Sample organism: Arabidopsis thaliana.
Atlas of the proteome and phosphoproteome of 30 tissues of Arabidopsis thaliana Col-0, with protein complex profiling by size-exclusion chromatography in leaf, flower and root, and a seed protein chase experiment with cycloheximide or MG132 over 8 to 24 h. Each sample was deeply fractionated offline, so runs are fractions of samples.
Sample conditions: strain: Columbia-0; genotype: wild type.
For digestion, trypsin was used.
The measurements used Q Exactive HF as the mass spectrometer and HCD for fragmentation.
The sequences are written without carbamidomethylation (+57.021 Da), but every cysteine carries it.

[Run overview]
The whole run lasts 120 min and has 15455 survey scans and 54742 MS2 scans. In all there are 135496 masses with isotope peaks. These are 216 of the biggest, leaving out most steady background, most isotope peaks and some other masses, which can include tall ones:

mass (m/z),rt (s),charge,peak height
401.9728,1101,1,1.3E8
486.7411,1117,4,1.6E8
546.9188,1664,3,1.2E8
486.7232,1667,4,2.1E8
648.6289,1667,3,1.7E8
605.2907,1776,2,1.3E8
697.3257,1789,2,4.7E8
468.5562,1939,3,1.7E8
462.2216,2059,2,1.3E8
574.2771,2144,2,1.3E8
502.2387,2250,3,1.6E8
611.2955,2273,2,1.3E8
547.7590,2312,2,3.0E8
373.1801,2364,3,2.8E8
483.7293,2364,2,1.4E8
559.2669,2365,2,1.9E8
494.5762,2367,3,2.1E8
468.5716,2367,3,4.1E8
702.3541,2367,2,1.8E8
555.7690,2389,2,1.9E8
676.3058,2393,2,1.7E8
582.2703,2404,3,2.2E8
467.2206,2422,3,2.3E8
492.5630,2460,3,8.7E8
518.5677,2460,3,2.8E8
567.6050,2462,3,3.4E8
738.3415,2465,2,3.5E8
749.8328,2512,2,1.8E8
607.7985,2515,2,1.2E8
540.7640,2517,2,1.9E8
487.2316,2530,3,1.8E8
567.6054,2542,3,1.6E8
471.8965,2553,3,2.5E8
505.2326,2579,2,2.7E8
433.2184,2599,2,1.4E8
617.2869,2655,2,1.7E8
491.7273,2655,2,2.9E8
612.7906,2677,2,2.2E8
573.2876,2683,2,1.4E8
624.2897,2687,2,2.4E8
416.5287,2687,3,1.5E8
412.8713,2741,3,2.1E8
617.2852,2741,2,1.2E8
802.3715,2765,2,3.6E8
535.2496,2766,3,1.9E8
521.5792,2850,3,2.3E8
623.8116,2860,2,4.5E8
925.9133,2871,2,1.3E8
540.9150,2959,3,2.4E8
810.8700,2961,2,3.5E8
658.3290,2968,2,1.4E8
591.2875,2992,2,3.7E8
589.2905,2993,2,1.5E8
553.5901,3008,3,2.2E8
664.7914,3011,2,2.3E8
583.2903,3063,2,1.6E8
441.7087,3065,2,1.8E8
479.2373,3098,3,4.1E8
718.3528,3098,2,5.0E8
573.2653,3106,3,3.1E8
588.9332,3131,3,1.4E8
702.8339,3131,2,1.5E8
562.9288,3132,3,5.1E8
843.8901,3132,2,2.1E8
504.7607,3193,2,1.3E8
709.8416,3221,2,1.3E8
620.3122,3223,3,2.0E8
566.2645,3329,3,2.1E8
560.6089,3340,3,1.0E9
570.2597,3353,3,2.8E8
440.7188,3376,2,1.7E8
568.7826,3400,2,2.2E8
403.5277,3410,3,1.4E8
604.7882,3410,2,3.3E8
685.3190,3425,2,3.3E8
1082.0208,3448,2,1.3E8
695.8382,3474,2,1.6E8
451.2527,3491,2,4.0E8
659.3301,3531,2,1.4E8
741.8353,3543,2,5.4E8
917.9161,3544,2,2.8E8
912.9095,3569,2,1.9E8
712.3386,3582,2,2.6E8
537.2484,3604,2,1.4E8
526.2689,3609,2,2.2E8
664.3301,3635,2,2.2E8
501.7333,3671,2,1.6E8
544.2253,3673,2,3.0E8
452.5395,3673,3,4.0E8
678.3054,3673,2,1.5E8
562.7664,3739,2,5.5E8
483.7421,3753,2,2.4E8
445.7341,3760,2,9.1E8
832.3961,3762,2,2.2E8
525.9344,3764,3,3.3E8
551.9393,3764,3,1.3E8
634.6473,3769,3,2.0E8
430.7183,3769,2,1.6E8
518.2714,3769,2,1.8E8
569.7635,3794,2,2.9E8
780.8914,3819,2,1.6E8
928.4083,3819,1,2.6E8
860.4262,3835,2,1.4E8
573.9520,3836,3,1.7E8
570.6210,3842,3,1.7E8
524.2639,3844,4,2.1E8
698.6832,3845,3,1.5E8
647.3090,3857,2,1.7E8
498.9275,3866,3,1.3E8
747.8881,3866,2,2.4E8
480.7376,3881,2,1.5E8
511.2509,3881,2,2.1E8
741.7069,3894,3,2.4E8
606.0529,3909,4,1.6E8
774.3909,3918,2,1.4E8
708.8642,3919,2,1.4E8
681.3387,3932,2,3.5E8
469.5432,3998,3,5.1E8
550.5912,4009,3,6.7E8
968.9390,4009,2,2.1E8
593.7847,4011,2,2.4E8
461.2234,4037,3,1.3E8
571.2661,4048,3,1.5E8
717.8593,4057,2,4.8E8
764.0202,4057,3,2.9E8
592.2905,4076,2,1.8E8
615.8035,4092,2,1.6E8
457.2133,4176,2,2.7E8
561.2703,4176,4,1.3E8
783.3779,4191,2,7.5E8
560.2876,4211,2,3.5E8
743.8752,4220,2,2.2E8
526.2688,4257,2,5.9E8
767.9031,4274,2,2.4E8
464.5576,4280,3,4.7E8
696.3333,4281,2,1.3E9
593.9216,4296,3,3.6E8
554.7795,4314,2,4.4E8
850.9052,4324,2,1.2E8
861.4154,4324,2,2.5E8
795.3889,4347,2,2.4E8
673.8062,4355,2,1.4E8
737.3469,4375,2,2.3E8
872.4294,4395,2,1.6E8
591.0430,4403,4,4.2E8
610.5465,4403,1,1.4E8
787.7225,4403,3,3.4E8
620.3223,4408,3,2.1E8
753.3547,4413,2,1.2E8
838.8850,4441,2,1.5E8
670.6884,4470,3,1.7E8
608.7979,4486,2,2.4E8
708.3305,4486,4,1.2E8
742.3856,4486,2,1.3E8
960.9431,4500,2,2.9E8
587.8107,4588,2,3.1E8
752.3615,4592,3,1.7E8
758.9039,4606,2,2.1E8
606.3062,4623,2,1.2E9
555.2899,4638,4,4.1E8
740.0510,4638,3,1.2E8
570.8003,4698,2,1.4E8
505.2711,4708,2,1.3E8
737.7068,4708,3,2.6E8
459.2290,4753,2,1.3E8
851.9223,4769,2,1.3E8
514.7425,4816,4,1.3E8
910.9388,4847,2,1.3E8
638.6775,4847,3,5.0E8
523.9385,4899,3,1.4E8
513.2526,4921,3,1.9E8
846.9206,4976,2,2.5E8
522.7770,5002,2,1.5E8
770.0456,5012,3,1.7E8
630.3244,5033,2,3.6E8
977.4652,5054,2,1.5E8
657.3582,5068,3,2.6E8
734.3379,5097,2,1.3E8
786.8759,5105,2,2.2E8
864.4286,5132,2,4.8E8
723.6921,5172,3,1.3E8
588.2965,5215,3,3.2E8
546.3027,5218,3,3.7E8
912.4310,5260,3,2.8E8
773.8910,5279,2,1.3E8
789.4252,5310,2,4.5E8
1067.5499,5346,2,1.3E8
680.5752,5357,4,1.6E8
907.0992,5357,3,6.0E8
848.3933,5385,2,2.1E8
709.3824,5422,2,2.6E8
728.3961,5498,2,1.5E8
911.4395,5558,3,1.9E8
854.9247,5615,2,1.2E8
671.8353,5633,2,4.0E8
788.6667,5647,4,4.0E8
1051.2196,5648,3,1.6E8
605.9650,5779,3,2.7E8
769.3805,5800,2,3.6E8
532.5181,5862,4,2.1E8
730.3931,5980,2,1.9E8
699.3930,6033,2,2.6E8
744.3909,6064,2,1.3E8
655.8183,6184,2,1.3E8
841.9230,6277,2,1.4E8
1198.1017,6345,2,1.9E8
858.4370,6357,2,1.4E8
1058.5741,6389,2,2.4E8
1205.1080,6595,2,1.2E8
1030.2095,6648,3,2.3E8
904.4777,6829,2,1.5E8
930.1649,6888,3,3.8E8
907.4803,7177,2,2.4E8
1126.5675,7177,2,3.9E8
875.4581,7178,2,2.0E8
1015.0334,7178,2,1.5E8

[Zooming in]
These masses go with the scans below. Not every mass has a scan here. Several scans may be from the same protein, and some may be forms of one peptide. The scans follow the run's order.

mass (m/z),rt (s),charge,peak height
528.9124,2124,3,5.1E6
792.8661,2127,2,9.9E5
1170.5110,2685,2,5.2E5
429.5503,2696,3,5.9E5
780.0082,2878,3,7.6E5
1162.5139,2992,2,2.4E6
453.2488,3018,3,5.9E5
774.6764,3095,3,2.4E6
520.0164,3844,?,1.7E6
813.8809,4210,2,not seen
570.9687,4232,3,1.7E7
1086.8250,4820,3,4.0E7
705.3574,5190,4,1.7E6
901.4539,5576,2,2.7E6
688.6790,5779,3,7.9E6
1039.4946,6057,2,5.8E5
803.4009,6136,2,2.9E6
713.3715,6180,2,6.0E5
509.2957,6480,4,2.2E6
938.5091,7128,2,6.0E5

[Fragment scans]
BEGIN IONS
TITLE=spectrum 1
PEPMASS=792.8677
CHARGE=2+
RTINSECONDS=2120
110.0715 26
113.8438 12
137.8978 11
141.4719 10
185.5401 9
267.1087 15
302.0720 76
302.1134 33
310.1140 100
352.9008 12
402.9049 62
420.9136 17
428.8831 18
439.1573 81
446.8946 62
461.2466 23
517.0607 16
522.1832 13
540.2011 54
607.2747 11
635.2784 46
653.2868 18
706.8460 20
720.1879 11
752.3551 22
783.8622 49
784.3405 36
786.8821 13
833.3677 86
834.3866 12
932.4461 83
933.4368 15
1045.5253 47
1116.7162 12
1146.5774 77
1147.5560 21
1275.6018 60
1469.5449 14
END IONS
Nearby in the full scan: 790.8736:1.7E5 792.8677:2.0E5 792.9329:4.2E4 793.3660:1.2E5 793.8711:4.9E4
Top candidate: DGHETLVNEEGSAAR, probability 0.99
Fragment annotation: y5 = 461.2466, y8 = 833.3677, y9 = 932.4461, y10 = 1045.5253, y11 = 1146.5774, y12 = 1275.6018, y13++ = 706.8460, b3 = 310.1140, b4 = 439.1573, b5 = 540.2011, b6 = 653.2868, b7 = 752.3551, b6-H2O = 635.2784, parent-H2O++ = 783.8622, parent-NH3++ = 784.3405, int HE = 267.1087, H immonium = 110.0715

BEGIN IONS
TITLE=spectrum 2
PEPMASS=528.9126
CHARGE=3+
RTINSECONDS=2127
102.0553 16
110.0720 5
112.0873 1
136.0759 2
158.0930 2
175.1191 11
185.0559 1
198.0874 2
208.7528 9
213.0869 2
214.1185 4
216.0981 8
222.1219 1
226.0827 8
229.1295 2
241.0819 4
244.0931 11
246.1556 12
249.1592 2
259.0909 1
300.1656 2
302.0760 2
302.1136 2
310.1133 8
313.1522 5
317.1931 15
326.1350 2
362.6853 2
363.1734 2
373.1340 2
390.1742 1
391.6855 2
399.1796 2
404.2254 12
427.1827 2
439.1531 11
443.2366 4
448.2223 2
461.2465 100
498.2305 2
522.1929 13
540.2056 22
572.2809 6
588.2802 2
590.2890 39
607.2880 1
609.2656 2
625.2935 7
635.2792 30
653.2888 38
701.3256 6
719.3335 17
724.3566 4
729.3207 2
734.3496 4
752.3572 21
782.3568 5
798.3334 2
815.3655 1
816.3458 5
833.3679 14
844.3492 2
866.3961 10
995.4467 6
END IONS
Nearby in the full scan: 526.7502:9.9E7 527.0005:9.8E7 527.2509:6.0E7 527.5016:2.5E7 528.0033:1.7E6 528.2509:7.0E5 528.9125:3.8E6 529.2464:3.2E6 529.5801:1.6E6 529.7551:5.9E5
Same neutral mass as scan 1, in a different charge state and at about the same time. Recurring here: that scan's b3, b4, b5, b6, b7, y5 and y8.
Top candidate: DGHETLVNEEGSAAR, probability 0.99
Fragment annotation: y1 = 175.1191, y2 = 246.1556, y3 = 317.1931, y4 = 404.2254, y5 = 461.2465, y6 = 590.2890, y7 = 719.3335, y8 = 833.3679, b3 = 310.1133, b4 = 439.1531, b5 = 540.2056, b6 = 653.2888, b7 = 752.3572, b8 = 866.3961, b9 = 995.4467, b9++ = 498.2305, y1-NH3 = 158.0930, y2-NH3 = 229.1295, y3-NH3 = 300.1656, y5-H2O = 443.2366, y5-H2O++ = 222.1219, y6-H2O = 572.2809, y7-H2O = 701.3256, y8-H2O = 815.3655, y8-NH3 = 816.3458, b5-H2O = 522.1929, b6-H2O = 635.2792, b7-H2O = 734.3496, a6 = 625.2935, int GSA-H2O = 198.0874, int VN = 214.1185, int GSA = 216.0981, int NE-H2O = 226.0827, int EE-H2O = 241.0819, int NE = 244.0931, int EE = 259.0909, int NEE = 373.1340, E immonium = 102.0553, H immonium = 110.0720, R-NH3 immonium = 112.0873

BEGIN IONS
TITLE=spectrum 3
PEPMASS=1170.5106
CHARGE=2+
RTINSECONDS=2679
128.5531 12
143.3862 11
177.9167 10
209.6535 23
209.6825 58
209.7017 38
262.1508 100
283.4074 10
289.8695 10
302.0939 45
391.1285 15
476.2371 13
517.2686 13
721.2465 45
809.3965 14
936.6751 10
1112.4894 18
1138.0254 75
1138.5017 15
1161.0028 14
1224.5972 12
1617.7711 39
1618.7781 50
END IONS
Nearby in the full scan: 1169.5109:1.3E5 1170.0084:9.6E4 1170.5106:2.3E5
Top candidate: DM[+15.9949]GASQDPSGGVSAAEKEEVDSR as its M+2 isotope, probability 0.60
Fragment annotation: y2 = 262.1508, y16 = 1617.7711, y16++ = 809.3965, b4 = 391.1285, b7 = 721.2465, parent-NH3++ = 1161.0028, y16 M+1 = 1618.7781

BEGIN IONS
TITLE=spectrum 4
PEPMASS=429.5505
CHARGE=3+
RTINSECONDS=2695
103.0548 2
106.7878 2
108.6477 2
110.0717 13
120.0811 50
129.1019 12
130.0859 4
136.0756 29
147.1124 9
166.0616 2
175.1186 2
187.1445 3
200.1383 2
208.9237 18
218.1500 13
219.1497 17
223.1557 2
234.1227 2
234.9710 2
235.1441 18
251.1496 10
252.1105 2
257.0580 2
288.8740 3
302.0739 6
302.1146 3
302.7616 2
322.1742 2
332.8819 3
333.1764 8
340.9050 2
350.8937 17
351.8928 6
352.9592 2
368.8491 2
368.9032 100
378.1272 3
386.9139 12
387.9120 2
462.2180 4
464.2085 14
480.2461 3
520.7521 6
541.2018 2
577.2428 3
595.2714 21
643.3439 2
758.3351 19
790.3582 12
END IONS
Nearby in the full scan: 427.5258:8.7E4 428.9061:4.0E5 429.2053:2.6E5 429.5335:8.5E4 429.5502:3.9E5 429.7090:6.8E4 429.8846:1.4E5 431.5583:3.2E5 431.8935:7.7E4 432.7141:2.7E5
Top candidate: FVLHNVDEGEK, probability 0.99
Fragment annotation: y1 = 147.1124, y3 = 333.1764, y4 = 462.2180, y5 = 577.2428, y7 = 790.3582, y8++ = 464.2085, y9++ = 520.7521, y1-H2O = 129.1019, y1-NH3 = 130.0859, a2 = 219.1497, H immonium = 110.0717, F immonium = 120.0811

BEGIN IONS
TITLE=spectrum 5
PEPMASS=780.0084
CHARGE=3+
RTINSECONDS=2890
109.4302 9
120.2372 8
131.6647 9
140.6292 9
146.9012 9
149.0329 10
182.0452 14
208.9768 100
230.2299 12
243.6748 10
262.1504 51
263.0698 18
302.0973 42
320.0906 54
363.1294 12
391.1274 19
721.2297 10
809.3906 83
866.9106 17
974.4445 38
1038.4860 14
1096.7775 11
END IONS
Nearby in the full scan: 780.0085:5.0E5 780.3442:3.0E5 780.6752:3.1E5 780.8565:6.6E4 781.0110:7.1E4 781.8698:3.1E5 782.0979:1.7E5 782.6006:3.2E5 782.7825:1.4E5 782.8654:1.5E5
Top candidate: DM[+15.9949]GASQDPSGGVSAAEKEEVDSR, probability 0.90
Fragment annotation: y2 = 262.1504, y16++ = 809.3906, y17++ = 866.9106, y19++ = 974.4445, y21++ = 1038.4860, b2 = 263.0698, b3 = 320.0906, b4 = 391.1274

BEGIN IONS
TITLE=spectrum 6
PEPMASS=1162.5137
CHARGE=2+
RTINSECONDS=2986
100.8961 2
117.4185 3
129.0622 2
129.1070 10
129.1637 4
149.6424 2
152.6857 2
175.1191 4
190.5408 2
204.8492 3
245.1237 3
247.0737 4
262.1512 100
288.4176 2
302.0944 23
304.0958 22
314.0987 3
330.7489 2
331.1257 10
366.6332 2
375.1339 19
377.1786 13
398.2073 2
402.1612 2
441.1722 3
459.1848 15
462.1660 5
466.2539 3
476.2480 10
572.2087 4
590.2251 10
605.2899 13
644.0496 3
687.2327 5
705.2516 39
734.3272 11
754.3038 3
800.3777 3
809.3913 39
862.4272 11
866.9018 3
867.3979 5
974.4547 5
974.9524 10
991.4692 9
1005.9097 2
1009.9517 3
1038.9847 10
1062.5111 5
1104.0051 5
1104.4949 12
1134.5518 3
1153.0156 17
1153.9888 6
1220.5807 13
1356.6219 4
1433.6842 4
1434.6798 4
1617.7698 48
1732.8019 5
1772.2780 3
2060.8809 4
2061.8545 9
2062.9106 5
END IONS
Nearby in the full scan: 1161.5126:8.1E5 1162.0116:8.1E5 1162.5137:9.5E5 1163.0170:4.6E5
Top candidate: DMGASQDPSGGVSAAEKEEVDSR as its M+2 isotope, probability 0.99
Fragment annotation: y1 = 175.1191, y2 = 262.1512, y3 = 377.1786, y4 = 476.2480, y5 = 605.2899, y6 = 734.3272, y7 = 862.4272, y8 = 991.4692, y9 = 1062.5111, y11 = 1220.5807, y14 = 1433.6842, y16 = 1617.7698, y16++ = 809.3913, y17 = 1732.8019, y17++ = 866.9018, y19++ = 974.4547, y22++ = 1104.0051, b2 = 247.0737, b3 = 304.0958, b4 = 375.1339, b5 = 462.1660, b6 = 590.2251, b7 = 705.2516, b21 = 2060.8809, y2-NH3 = 245.1237, y16-H2O++ = 800.3777, b6-H2O = 572.2087, b7-H2O = 687.2327, int SQD = 331.1257, int PSGGV = 398.2073, int ASQD = 402.1612, y17++ M+1 = 867.3979, y19++ M+1 = 974.9524, y14 M+1 = 1434.6798

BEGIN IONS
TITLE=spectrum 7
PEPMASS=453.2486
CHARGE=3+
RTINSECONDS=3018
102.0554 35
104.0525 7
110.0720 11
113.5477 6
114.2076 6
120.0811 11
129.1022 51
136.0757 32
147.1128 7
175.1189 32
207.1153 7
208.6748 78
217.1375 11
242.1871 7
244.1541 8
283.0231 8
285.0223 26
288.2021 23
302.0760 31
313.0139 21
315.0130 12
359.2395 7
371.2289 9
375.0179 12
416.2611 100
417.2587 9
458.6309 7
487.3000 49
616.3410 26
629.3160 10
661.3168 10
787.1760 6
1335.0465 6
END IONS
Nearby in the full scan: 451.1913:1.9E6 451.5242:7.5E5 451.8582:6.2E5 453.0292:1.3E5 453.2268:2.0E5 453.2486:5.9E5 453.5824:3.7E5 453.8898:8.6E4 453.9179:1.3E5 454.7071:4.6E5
Top candidate: IKEIEEEAGALR, probability 0.99
Fragment annotation: y1 = 175.1189, y2 = 288.2021, y3 = 359.2395, y4 = 416.2611, y5 = 487.3000, y5++ = 244.1541, y6 = 616.3410, b2 = 242.1871, b3 = 371.2289, E immonium = 102.0554

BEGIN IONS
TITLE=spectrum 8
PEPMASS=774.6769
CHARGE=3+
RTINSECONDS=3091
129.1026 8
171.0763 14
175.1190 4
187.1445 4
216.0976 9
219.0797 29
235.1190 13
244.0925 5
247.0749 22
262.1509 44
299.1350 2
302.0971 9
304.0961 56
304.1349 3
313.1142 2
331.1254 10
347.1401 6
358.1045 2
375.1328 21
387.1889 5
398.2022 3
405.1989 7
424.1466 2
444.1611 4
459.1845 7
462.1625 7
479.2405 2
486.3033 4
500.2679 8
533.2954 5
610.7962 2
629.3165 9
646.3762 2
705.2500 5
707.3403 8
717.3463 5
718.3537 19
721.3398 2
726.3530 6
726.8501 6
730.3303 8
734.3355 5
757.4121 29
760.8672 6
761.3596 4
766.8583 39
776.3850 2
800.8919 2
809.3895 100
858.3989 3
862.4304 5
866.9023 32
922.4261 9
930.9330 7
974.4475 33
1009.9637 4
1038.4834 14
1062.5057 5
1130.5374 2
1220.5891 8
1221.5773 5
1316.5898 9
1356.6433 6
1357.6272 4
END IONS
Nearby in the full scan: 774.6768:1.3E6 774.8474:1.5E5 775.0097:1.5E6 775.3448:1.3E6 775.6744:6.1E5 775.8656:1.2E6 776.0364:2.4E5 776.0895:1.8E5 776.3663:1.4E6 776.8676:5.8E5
Compared with scan 5, the neutral mass is about 15.99 Da lighter. Shared peaks include scan 5's y2, y16++, y17++, y19++ and y21++. Moved by the same mass: scan 5's b2 to 247.0749, b3 to 304.0961, b4 to 375.1328.
Top candidate: DMGASQDPSGGVSAAEKEEVDSR, probability 0.99
Fragment annotation: y1 = 175.1190, y2 = 262.1509, y6 = 734.3355, y7 = 862.4304, y9 = 1062.5057, y11++ = 610.7962, y14++ = 717.3463, y15++ = 760.8672, y16++ = 809.3895, y17++ = 866.9023, y18++ = 930.9330, y19++ = 974.4475, y20++ = 1009.9637, y21++ = 1038.4834, b2 = 247.0749, b3 = 304.0961, b4 = 375.1328, b5 = 462.1625, b7 = 705.2500, y18-NH3++ = 922.4261, a2 = 219.0797, a4 = 347.1401, int SQ = 216.0976, int QD = 244.0925, int PSGG = 299.1350, int SQD-H2O = 313.1142, int SQD = 331.1254, int EKE = 387.1889, int PSGGV = 398.2022

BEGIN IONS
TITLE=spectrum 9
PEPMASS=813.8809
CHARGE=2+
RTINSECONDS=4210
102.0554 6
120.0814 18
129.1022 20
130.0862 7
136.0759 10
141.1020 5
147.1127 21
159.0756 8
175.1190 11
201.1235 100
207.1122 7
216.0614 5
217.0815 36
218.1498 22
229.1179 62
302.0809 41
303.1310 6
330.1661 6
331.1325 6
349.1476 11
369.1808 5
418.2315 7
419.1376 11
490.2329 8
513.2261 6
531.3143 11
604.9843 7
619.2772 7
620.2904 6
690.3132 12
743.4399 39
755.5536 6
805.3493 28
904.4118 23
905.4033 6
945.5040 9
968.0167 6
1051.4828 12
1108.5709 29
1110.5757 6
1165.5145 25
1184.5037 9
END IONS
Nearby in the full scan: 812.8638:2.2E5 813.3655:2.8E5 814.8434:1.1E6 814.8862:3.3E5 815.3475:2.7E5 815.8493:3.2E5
Top candidate: FSNLNFVDAENSNR, probability 0.99
Fragment annotation: y1 = 175.1190, y4 = 490.2329, y5 = 619.2772, y6 = 690.3132, y7 = 805.3493, y8 = 904.4118, y9 = 1051.4828, y10 = 1165.5145, b3 = 349.1476, a2 = 207.1122, E immonium = 102.0554, F immonium = 120.0814

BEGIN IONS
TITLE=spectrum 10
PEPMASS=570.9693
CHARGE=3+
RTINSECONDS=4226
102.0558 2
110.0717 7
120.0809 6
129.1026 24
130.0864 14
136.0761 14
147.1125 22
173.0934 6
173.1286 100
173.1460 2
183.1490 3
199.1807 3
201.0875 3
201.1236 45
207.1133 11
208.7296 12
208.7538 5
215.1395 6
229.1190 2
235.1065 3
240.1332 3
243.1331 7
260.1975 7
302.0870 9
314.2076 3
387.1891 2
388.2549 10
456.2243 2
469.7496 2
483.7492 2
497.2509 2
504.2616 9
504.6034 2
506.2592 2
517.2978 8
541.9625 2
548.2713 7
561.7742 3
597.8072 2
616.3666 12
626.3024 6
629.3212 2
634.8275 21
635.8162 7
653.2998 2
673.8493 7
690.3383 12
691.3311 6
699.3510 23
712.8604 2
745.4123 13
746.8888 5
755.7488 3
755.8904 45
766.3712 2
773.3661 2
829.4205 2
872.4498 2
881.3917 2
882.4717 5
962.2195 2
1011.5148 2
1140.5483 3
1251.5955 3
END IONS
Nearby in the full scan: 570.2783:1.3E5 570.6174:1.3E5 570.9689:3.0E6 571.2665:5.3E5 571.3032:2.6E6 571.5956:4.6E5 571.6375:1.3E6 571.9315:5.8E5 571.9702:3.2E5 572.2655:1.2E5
Top candidate: SLIEKEEHEVEGAIK, probability 0.99
Fragment annotation: y1 = 147.1125, y2 = 260.1975, y4 = 388.2549, y5 = 517.2978, y6 = 616.3666, y7 = 745.4123, y8 = 882.4717, y9 = 1011.5148, y9++ = 506.2592, y10 = 1140.5483, y11++ = 634.8275, y12++ = 699.3510, y13++ = 755.8904, y13+++ = 504.2616, b2 = 201.1236, b3 = 314.2076, b7 = 829.4205, b8++ = 483.7492, b9++ = 548.2713, b10++ = 597.8072, y1-H2O = 129.1026, y1-NH3 = 130.0864, y9-H2O++ = 497.2509, y10-H2O++ = 561.7742, y12-H2O++ = 690.3383, y13-H2O++ = 746.8888, a2 = 173.1286, int IE-CO = 215.1395, int EV = 229.1190, int IE = 243.1331, int EKE = 387.1891, E immonium = 102.0558, H immonium = 110.0717

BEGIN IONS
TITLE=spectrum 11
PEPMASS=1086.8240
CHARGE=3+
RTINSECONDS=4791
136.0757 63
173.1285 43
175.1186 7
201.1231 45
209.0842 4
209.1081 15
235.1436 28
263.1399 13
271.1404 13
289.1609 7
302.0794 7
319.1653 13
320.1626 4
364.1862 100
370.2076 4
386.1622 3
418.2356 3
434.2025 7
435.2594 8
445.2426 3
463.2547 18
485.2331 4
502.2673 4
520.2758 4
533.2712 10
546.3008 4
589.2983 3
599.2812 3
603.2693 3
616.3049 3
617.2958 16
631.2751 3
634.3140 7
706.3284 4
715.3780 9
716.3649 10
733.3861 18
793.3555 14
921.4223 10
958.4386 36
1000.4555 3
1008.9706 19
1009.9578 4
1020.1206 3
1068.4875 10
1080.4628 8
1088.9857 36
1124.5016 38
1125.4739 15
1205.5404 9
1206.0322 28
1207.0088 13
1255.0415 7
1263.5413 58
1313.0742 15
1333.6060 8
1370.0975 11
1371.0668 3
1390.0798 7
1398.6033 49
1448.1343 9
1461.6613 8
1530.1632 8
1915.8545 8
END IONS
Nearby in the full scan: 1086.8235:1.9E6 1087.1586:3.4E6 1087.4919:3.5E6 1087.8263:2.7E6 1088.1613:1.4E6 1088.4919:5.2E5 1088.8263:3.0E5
Top candidate: SIYVGNVDYACTPEEVQQHFQSCGTVNR, probability 0.99
Fragment annotation: y1 = 175.1186, y2 = 289.1609, y5 = 546.3008, y6 = 706.3284, y7 = 793.3555, y8 = 921.4223, y9 = 1068.4875, y10 = 1205.5404, y11 = 1333.6060, y12 = 1461.6613, y16 = 1915.8545, y16++ = 958.4386, y17++ = 1008.9706, y18++ = 1088.9857, y19++ = 1124.5016, y20++ = 1206.0322, y21++ = 1263.5413, y22++ = 1313.0742, y23++ = 1370.0975, y24++ = 1398.6033, y25++ = 1448.1343, y26+++ = 1020.1206, b2 = 201.1231, b3 = 364.1862, b4 = 463.2547, b5 = 520.2758, b6 = 634.3140, b7 = 733.3861, y17-NH3++ = 1000.4555, y18-NH3++ = 1080.4628, y24-NH3++ = 1390.0798, b4-H2O = 445.2426, b5-H2O = 502.2673, b6-H2O = 616.3049, b6-NH3 = 617.2958, b7-H2O = 715.3780, b7-NH3 = 716.3649, a2 = 173.1285, a4 = 435.2594, int YV-CO = 235.1436, int YV = 263.1399, int VGN = 271.1404, int YVG = 320.1626, int VGNV = 370.2076, int YVGN = 434.2025, int EVQQ = 485.2331, Y immonium = 136.0757

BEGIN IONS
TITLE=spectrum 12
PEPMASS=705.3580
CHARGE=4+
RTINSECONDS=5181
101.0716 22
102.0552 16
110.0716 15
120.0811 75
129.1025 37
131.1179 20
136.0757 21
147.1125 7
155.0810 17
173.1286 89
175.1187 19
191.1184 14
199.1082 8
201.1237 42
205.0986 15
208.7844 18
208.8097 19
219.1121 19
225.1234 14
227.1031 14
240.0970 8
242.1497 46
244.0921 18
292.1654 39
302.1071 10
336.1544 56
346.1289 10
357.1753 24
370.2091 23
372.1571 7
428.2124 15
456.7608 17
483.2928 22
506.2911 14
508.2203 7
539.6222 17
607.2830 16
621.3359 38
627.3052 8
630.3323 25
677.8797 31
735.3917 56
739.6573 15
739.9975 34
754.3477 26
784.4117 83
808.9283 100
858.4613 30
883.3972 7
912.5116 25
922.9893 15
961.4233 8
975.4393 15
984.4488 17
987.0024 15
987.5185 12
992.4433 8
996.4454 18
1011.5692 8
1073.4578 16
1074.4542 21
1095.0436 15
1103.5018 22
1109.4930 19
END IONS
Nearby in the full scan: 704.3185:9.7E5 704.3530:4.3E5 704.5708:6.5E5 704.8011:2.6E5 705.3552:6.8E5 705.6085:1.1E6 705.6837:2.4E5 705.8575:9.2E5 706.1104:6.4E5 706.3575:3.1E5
Top candidate: LQQLM[+15.9949]SEEQVFDLTEVKPHEFVR, probability 0.99
Fragment annotation: y1 = 175.1187, y6 = 784.4117, y7 = 912.5116, y7++ = 456.7608, y8 = 1011.5692, y8++ = 506.2911, y10++ = 621.3359, y11++ = 677.8797, y12++ = 735.3917, y13++ = 808.9283, y13+++ = 539.6222, y14++ = 858.4613, y16++ = 987.0024, y18++ = 1095.0436, b2 = 242.1497, b3 = 370.2091, b4 = 483.2928, b5 = 630.3323, b8 = 975.4393, b9 = 1103.5018, b2-NH3 = 225.1234, int EQV = 357.1753, Q immonium = 101.0716, E immonium = 102.0552, H immonium = 110.0716, F immonium = 120.0811

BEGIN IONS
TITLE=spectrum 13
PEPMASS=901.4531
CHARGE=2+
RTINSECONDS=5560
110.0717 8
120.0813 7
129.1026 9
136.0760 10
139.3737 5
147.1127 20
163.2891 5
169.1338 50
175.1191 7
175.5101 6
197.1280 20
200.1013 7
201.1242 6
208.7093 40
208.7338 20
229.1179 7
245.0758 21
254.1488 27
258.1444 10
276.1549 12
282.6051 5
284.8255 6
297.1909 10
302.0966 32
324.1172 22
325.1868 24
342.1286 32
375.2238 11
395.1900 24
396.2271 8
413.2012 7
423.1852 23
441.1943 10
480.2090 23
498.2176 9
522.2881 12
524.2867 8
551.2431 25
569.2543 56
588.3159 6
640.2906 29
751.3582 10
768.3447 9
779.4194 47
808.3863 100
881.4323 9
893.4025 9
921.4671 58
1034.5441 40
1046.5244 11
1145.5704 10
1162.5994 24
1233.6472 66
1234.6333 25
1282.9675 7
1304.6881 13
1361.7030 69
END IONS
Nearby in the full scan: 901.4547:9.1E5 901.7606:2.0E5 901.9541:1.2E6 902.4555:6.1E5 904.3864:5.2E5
Top candidate: EDPVGAAQLLGNDFVEK, probability 0.99
Fragment annotation: y1 = 147.1127, y2 = 276.1549, y3 = 375.2238, y4 = 522.2881, y6 = 751.3582, y7 = 808.3863, y8 = 921.4671, y9 = 1034.5441, y10 = 1162.5994, y11 = 1233.6472, y12 = 1304.6881, y13 = 1361.7030, y15++ = 779.4194, b2 = 245.0758, b3 = 342.1286, b4 = 441.1943, b5 = 498.2176, b6 = 569.2543, b7 = 640.2906, b8 = 768.3447, b9 = 881.4323, y1-H2O = 129.1026, y2-H2O = 258.1444, y10-NH3 = 1145.5704, b3-H2O = 324.1172, b4-H2O = 423.1852, b5-H2O = 480.2090, b6-H2O = 551.2431, a4 = 413.2012, int PV-CO = 169.1338, int PV = 197.1280, int AQ = 200.1013, int VE-CO = 201.1242, int VE = 229.1179, int PVG = 254.1488, int PVGA = 325.1868, F immonium = 120.0813

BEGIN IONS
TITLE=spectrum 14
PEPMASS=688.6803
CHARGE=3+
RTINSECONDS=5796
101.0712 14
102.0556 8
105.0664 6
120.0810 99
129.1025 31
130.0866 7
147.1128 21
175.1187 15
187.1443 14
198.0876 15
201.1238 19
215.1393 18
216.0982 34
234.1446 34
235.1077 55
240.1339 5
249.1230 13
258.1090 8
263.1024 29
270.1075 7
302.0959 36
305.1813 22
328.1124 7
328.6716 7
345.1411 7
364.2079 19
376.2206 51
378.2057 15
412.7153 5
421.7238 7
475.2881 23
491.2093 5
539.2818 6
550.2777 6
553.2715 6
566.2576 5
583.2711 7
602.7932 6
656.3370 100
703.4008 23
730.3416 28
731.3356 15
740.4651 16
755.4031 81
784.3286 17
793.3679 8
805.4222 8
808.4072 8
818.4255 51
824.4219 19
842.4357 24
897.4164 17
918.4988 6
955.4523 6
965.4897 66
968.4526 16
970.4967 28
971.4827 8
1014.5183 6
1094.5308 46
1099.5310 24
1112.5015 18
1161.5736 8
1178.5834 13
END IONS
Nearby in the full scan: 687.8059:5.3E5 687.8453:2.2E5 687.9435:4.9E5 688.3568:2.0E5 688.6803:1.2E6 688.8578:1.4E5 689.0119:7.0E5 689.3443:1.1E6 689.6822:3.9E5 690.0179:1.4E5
Top candidate: IRGVDDVSQEFDDLVAASK, probability 0.99
Fragment annotation: y1 = 147.1128, y2 = 234.1446, y3 = 305.1813, y4 = 376.2206, y5 = 475.2881, y7 = 703.4008, y8 = 818.4255, y9 = 965.4897, y10 = 1094.5308, b6 = 656.3370, b6++ = 328.6716, b7 = 755.4031, b7++ = 378.2057, b8 = 842.4357, b8++ = 421.7238, b9 = 970.4967, b10 = 1099.5310, b10++ = 550.2777, y1-H2O = 129.1025, y1-NH3 = 130.0866, y11-H2O++ = 602.7932, b8-H2O = 824.4219, b8-H2O++ = 412.7153, int SQ-H2O = 198.0876, int SQ = 216.0982, int FD-CO = 235.1077, int QE = 258.1090, int FD = 263.1024, int SQE = 345.1411, Q immonium = 101.0712, E immonium = 102.0556, F immonium = 120.0810

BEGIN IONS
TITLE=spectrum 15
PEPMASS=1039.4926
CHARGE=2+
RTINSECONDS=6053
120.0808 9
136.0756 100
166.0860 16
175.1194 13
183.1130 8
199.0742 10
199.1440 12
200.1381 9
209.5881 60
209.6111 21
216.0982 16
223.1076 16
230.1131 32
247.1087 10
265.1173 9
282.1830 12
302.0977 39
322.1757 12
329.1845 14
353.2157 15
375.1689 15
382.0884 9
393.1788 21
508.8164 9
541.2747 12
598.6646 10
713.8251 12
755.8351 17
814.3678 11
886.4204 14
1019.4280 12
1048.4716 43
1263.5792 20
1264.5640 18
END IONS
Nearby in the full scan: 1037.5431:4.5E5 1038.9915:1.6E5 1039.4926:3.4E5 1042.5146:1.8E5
Top candidate: APIAMQSDAYSQYTQVVGF as its M+2 isotope, probability 0.90
Fragment annotation: y1 = 166.0860, y2 = 223.1076, y3 = 322.1757, b3 = 282.1830, b4 = 353.2157, b8 = 814.3678, b10 = 1048.4716, b12 = 1263.5792, int QYT-H2O = 375.1689, int QYT = 393.1788, F immonium = 120.0808, Y immonium = 136.0756

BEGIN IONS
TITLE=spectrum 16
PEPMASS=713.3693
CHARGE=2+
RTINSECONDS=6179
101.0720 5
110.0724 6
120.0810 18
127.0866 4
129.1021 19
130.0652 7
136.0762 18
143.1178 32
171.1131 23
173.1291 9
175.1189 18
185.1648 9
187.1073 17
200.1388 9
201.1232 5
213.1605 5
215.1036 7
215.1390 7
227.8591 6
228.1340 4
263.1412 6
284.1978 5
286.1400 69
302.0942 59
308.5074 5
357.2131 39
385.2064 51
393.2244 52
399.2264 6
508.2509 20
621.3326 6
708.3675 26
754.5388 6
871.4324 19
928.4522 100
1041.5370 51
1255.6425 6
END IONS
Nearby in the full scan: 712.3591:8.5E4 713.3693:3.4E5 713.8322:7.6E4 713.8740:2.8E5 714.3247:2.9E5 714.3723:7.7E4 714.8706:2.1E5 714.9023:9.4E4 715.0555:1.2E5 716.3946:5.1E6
Top candidate: GIDVLGYSLN[+0.9840]AFR, probability 0.99
Fragment annotation: y1 = 175.1189, y3 = 393.2244, y4 = 508.2509, y5 = 621.3326, y6 = 708.3675, y7 = 871.4324, y8 = 928.4522, y9 = 1041.5370, y11 = 1255.6425, b2 = 171.1131, b3 = 286.1400, b4 = 385.2064, a2 = 143.1178, a4 = 357.2131, int SL-CO = 173.1291, int VL-CO = 185.1648, int DV-CO = 187.1073, int SL = 201.1232, int VL = 213.1605, int DV = 215.1036, F immonium = 120.0810, Y immonium = 136.0762

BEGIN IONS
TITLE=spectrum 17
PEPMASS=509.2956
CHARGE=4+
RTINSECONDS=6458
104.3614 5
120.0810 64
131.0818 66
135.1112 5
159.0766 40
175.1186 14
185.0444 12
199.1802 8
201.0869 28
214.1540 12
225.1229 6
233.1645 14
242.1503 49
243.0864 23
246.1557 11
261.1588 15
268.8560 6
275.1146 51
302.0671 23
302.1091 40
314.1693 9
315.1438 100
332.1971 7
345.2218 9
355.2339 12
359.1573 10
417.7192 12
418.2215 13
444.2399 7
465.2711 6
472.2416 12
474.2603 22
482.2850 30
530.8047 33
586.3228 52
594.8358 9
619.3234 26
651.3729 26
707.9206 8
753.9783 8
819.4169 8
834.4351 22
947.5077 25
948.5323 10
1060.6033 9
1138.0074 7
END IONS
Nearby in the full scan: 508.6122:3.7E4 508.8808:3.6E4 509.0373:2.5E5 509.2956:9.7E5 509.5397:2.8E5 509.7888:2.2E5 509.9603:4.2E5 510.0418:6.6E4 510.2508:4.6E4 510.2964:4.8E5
Top candidate: FLVMVIRDLLSLCEVVK, probability 0.90
Fragment annotation: y7 = 834.4351, y7++ = 417.7192, y8 = 947.5077, y8++ = 474.2603, y9 = 1060.6033, y9++ = 530.8047, y12+++ = 482.2850, b2 = 261.1588, a2 = 233.1645, F immonium = 120.0810, y7++ M+1 = 418.2215

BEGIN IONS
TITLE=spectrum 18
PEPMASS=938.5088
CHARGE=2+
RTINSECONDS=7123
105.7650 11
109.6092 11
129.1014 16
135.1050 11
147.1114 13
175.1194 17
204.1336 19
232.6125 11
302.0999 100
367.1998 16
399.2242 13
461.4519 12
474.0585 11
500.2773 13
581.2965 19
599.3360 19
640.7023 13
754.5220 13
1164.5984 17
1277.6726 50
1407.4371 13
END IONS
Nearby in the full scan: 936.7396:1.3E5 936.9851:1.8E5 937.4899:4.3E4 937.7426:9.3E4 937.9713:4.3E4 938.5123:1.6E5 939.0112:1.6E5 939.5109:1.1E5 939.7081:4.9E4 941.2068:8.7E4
Top candidate: GLLDTVIQNELVDVYGK, probability 0.99
Fragment annotation: y1 = 147.1114, y2 = 204.1336, y3 = 367.1998, y5 = 581.2965, y10 = 1164.5984, y11 = 1277.6726, b4 = 399.2242, b5 = 500.2773, b6 = 599.3360, y1-H2O = 129.1014

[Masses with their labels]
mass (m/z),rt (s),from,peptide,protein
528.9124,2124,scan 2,DGHETLVNEEGSAAR,hypothetical protein (A0A7G2ED07)
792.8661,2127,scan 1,DGHETLVNEEGSAAR,hypothetical protein (A0A7G2ED07)
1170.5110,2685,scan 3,DM[+15.9949]GASQDPSGGVSAAEKEEVDSR as its M+2 isotope (uncertain),"PABN1, if the peptide is right"
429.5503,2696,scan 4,FVLHNVDEGEK,PCMP-H83
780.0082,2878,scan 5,DM[+15.9949]GASQDPSGGVSAAEKEEVDSR,PABN1
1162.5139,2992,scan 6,DMGASQDPSGGVSAAEKEEVDSR as its M+2 isotope,PABN1
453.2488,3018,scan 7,IKEIEEEAGALR,PABN1
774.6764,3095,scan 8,DMGASQDPSGGVSAAEKEEVDSR,PABN1
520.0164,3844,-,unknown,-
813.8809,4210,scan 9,FSNLNFVDAENSNR,GATA zinc finger protein (A0A5S9XKC1)
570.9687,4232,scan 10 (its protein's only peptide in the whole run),SLIEKEEHEVEGAIK,SWI3B (rests on one peptide)
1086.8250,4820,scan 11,SIYVGNVDYACTPEEVQQHFQSCGTVNR,PABN1
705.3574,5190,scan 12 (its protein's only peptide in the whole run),LQQLM[+15.9949]SEEQVFDLTEVKPHEFVR,DGK3 (rests on one peptide)
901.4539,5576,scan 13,EDPVGAAQLLGNDFVEK,hypothetical protein (A0A7G2ED07)
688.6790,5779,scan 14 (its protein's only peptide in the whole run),IRGVDDVSQEFDDLVAASK,STP1 (rests on one peptide)
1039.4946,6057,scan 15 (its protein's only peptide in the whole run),APIAMQSDAYSQYTQVVGF as its M+2 isotope,ACX2 (rests on one peptide)
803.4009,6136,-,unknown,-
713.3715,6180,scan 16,GIDVLGYSLN[+0.9840]AFR,GATA zinc finger protein (A0A5S9XKC1)
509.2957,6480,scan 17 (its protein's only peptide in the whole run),FLVMVIRDLLSLCEVVK,XPO1B (rests on one peptide)
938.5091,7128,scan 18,GLLDTVIQNELVDVYGK,PCMP-H83

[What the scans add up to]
- Scans 1, 2 and 13: 2 peptides of hypothetical protein (AT9943_LOCUS8379, A0A7G2ED07). These scans cover residues 12-26 and 418-434 of its 1348 residues.
- Scans 4 and 18: 2 peptides of Pentatricopeptide repeat-containing protein At3g63370, chloroplastic (PCMP-H83, Q9M1V3). These scans cover residues 517-533 and 875-885 of its 960 residues.
- Scans 5, 6, 7, 8 and 11: 3 peptides of Polyadenylate-binding protein 1 (PABN1, Q93VI4). These scans cover residues 61-72 and 81-131 of its 227 residues. Scan 3 may belong here too.
- Scans 9 and 16: 2 peptides of GATA zinc finger protein (At3g52610, A0A5S9XKC1). These scans cover residues 221-247 of its 475 residues.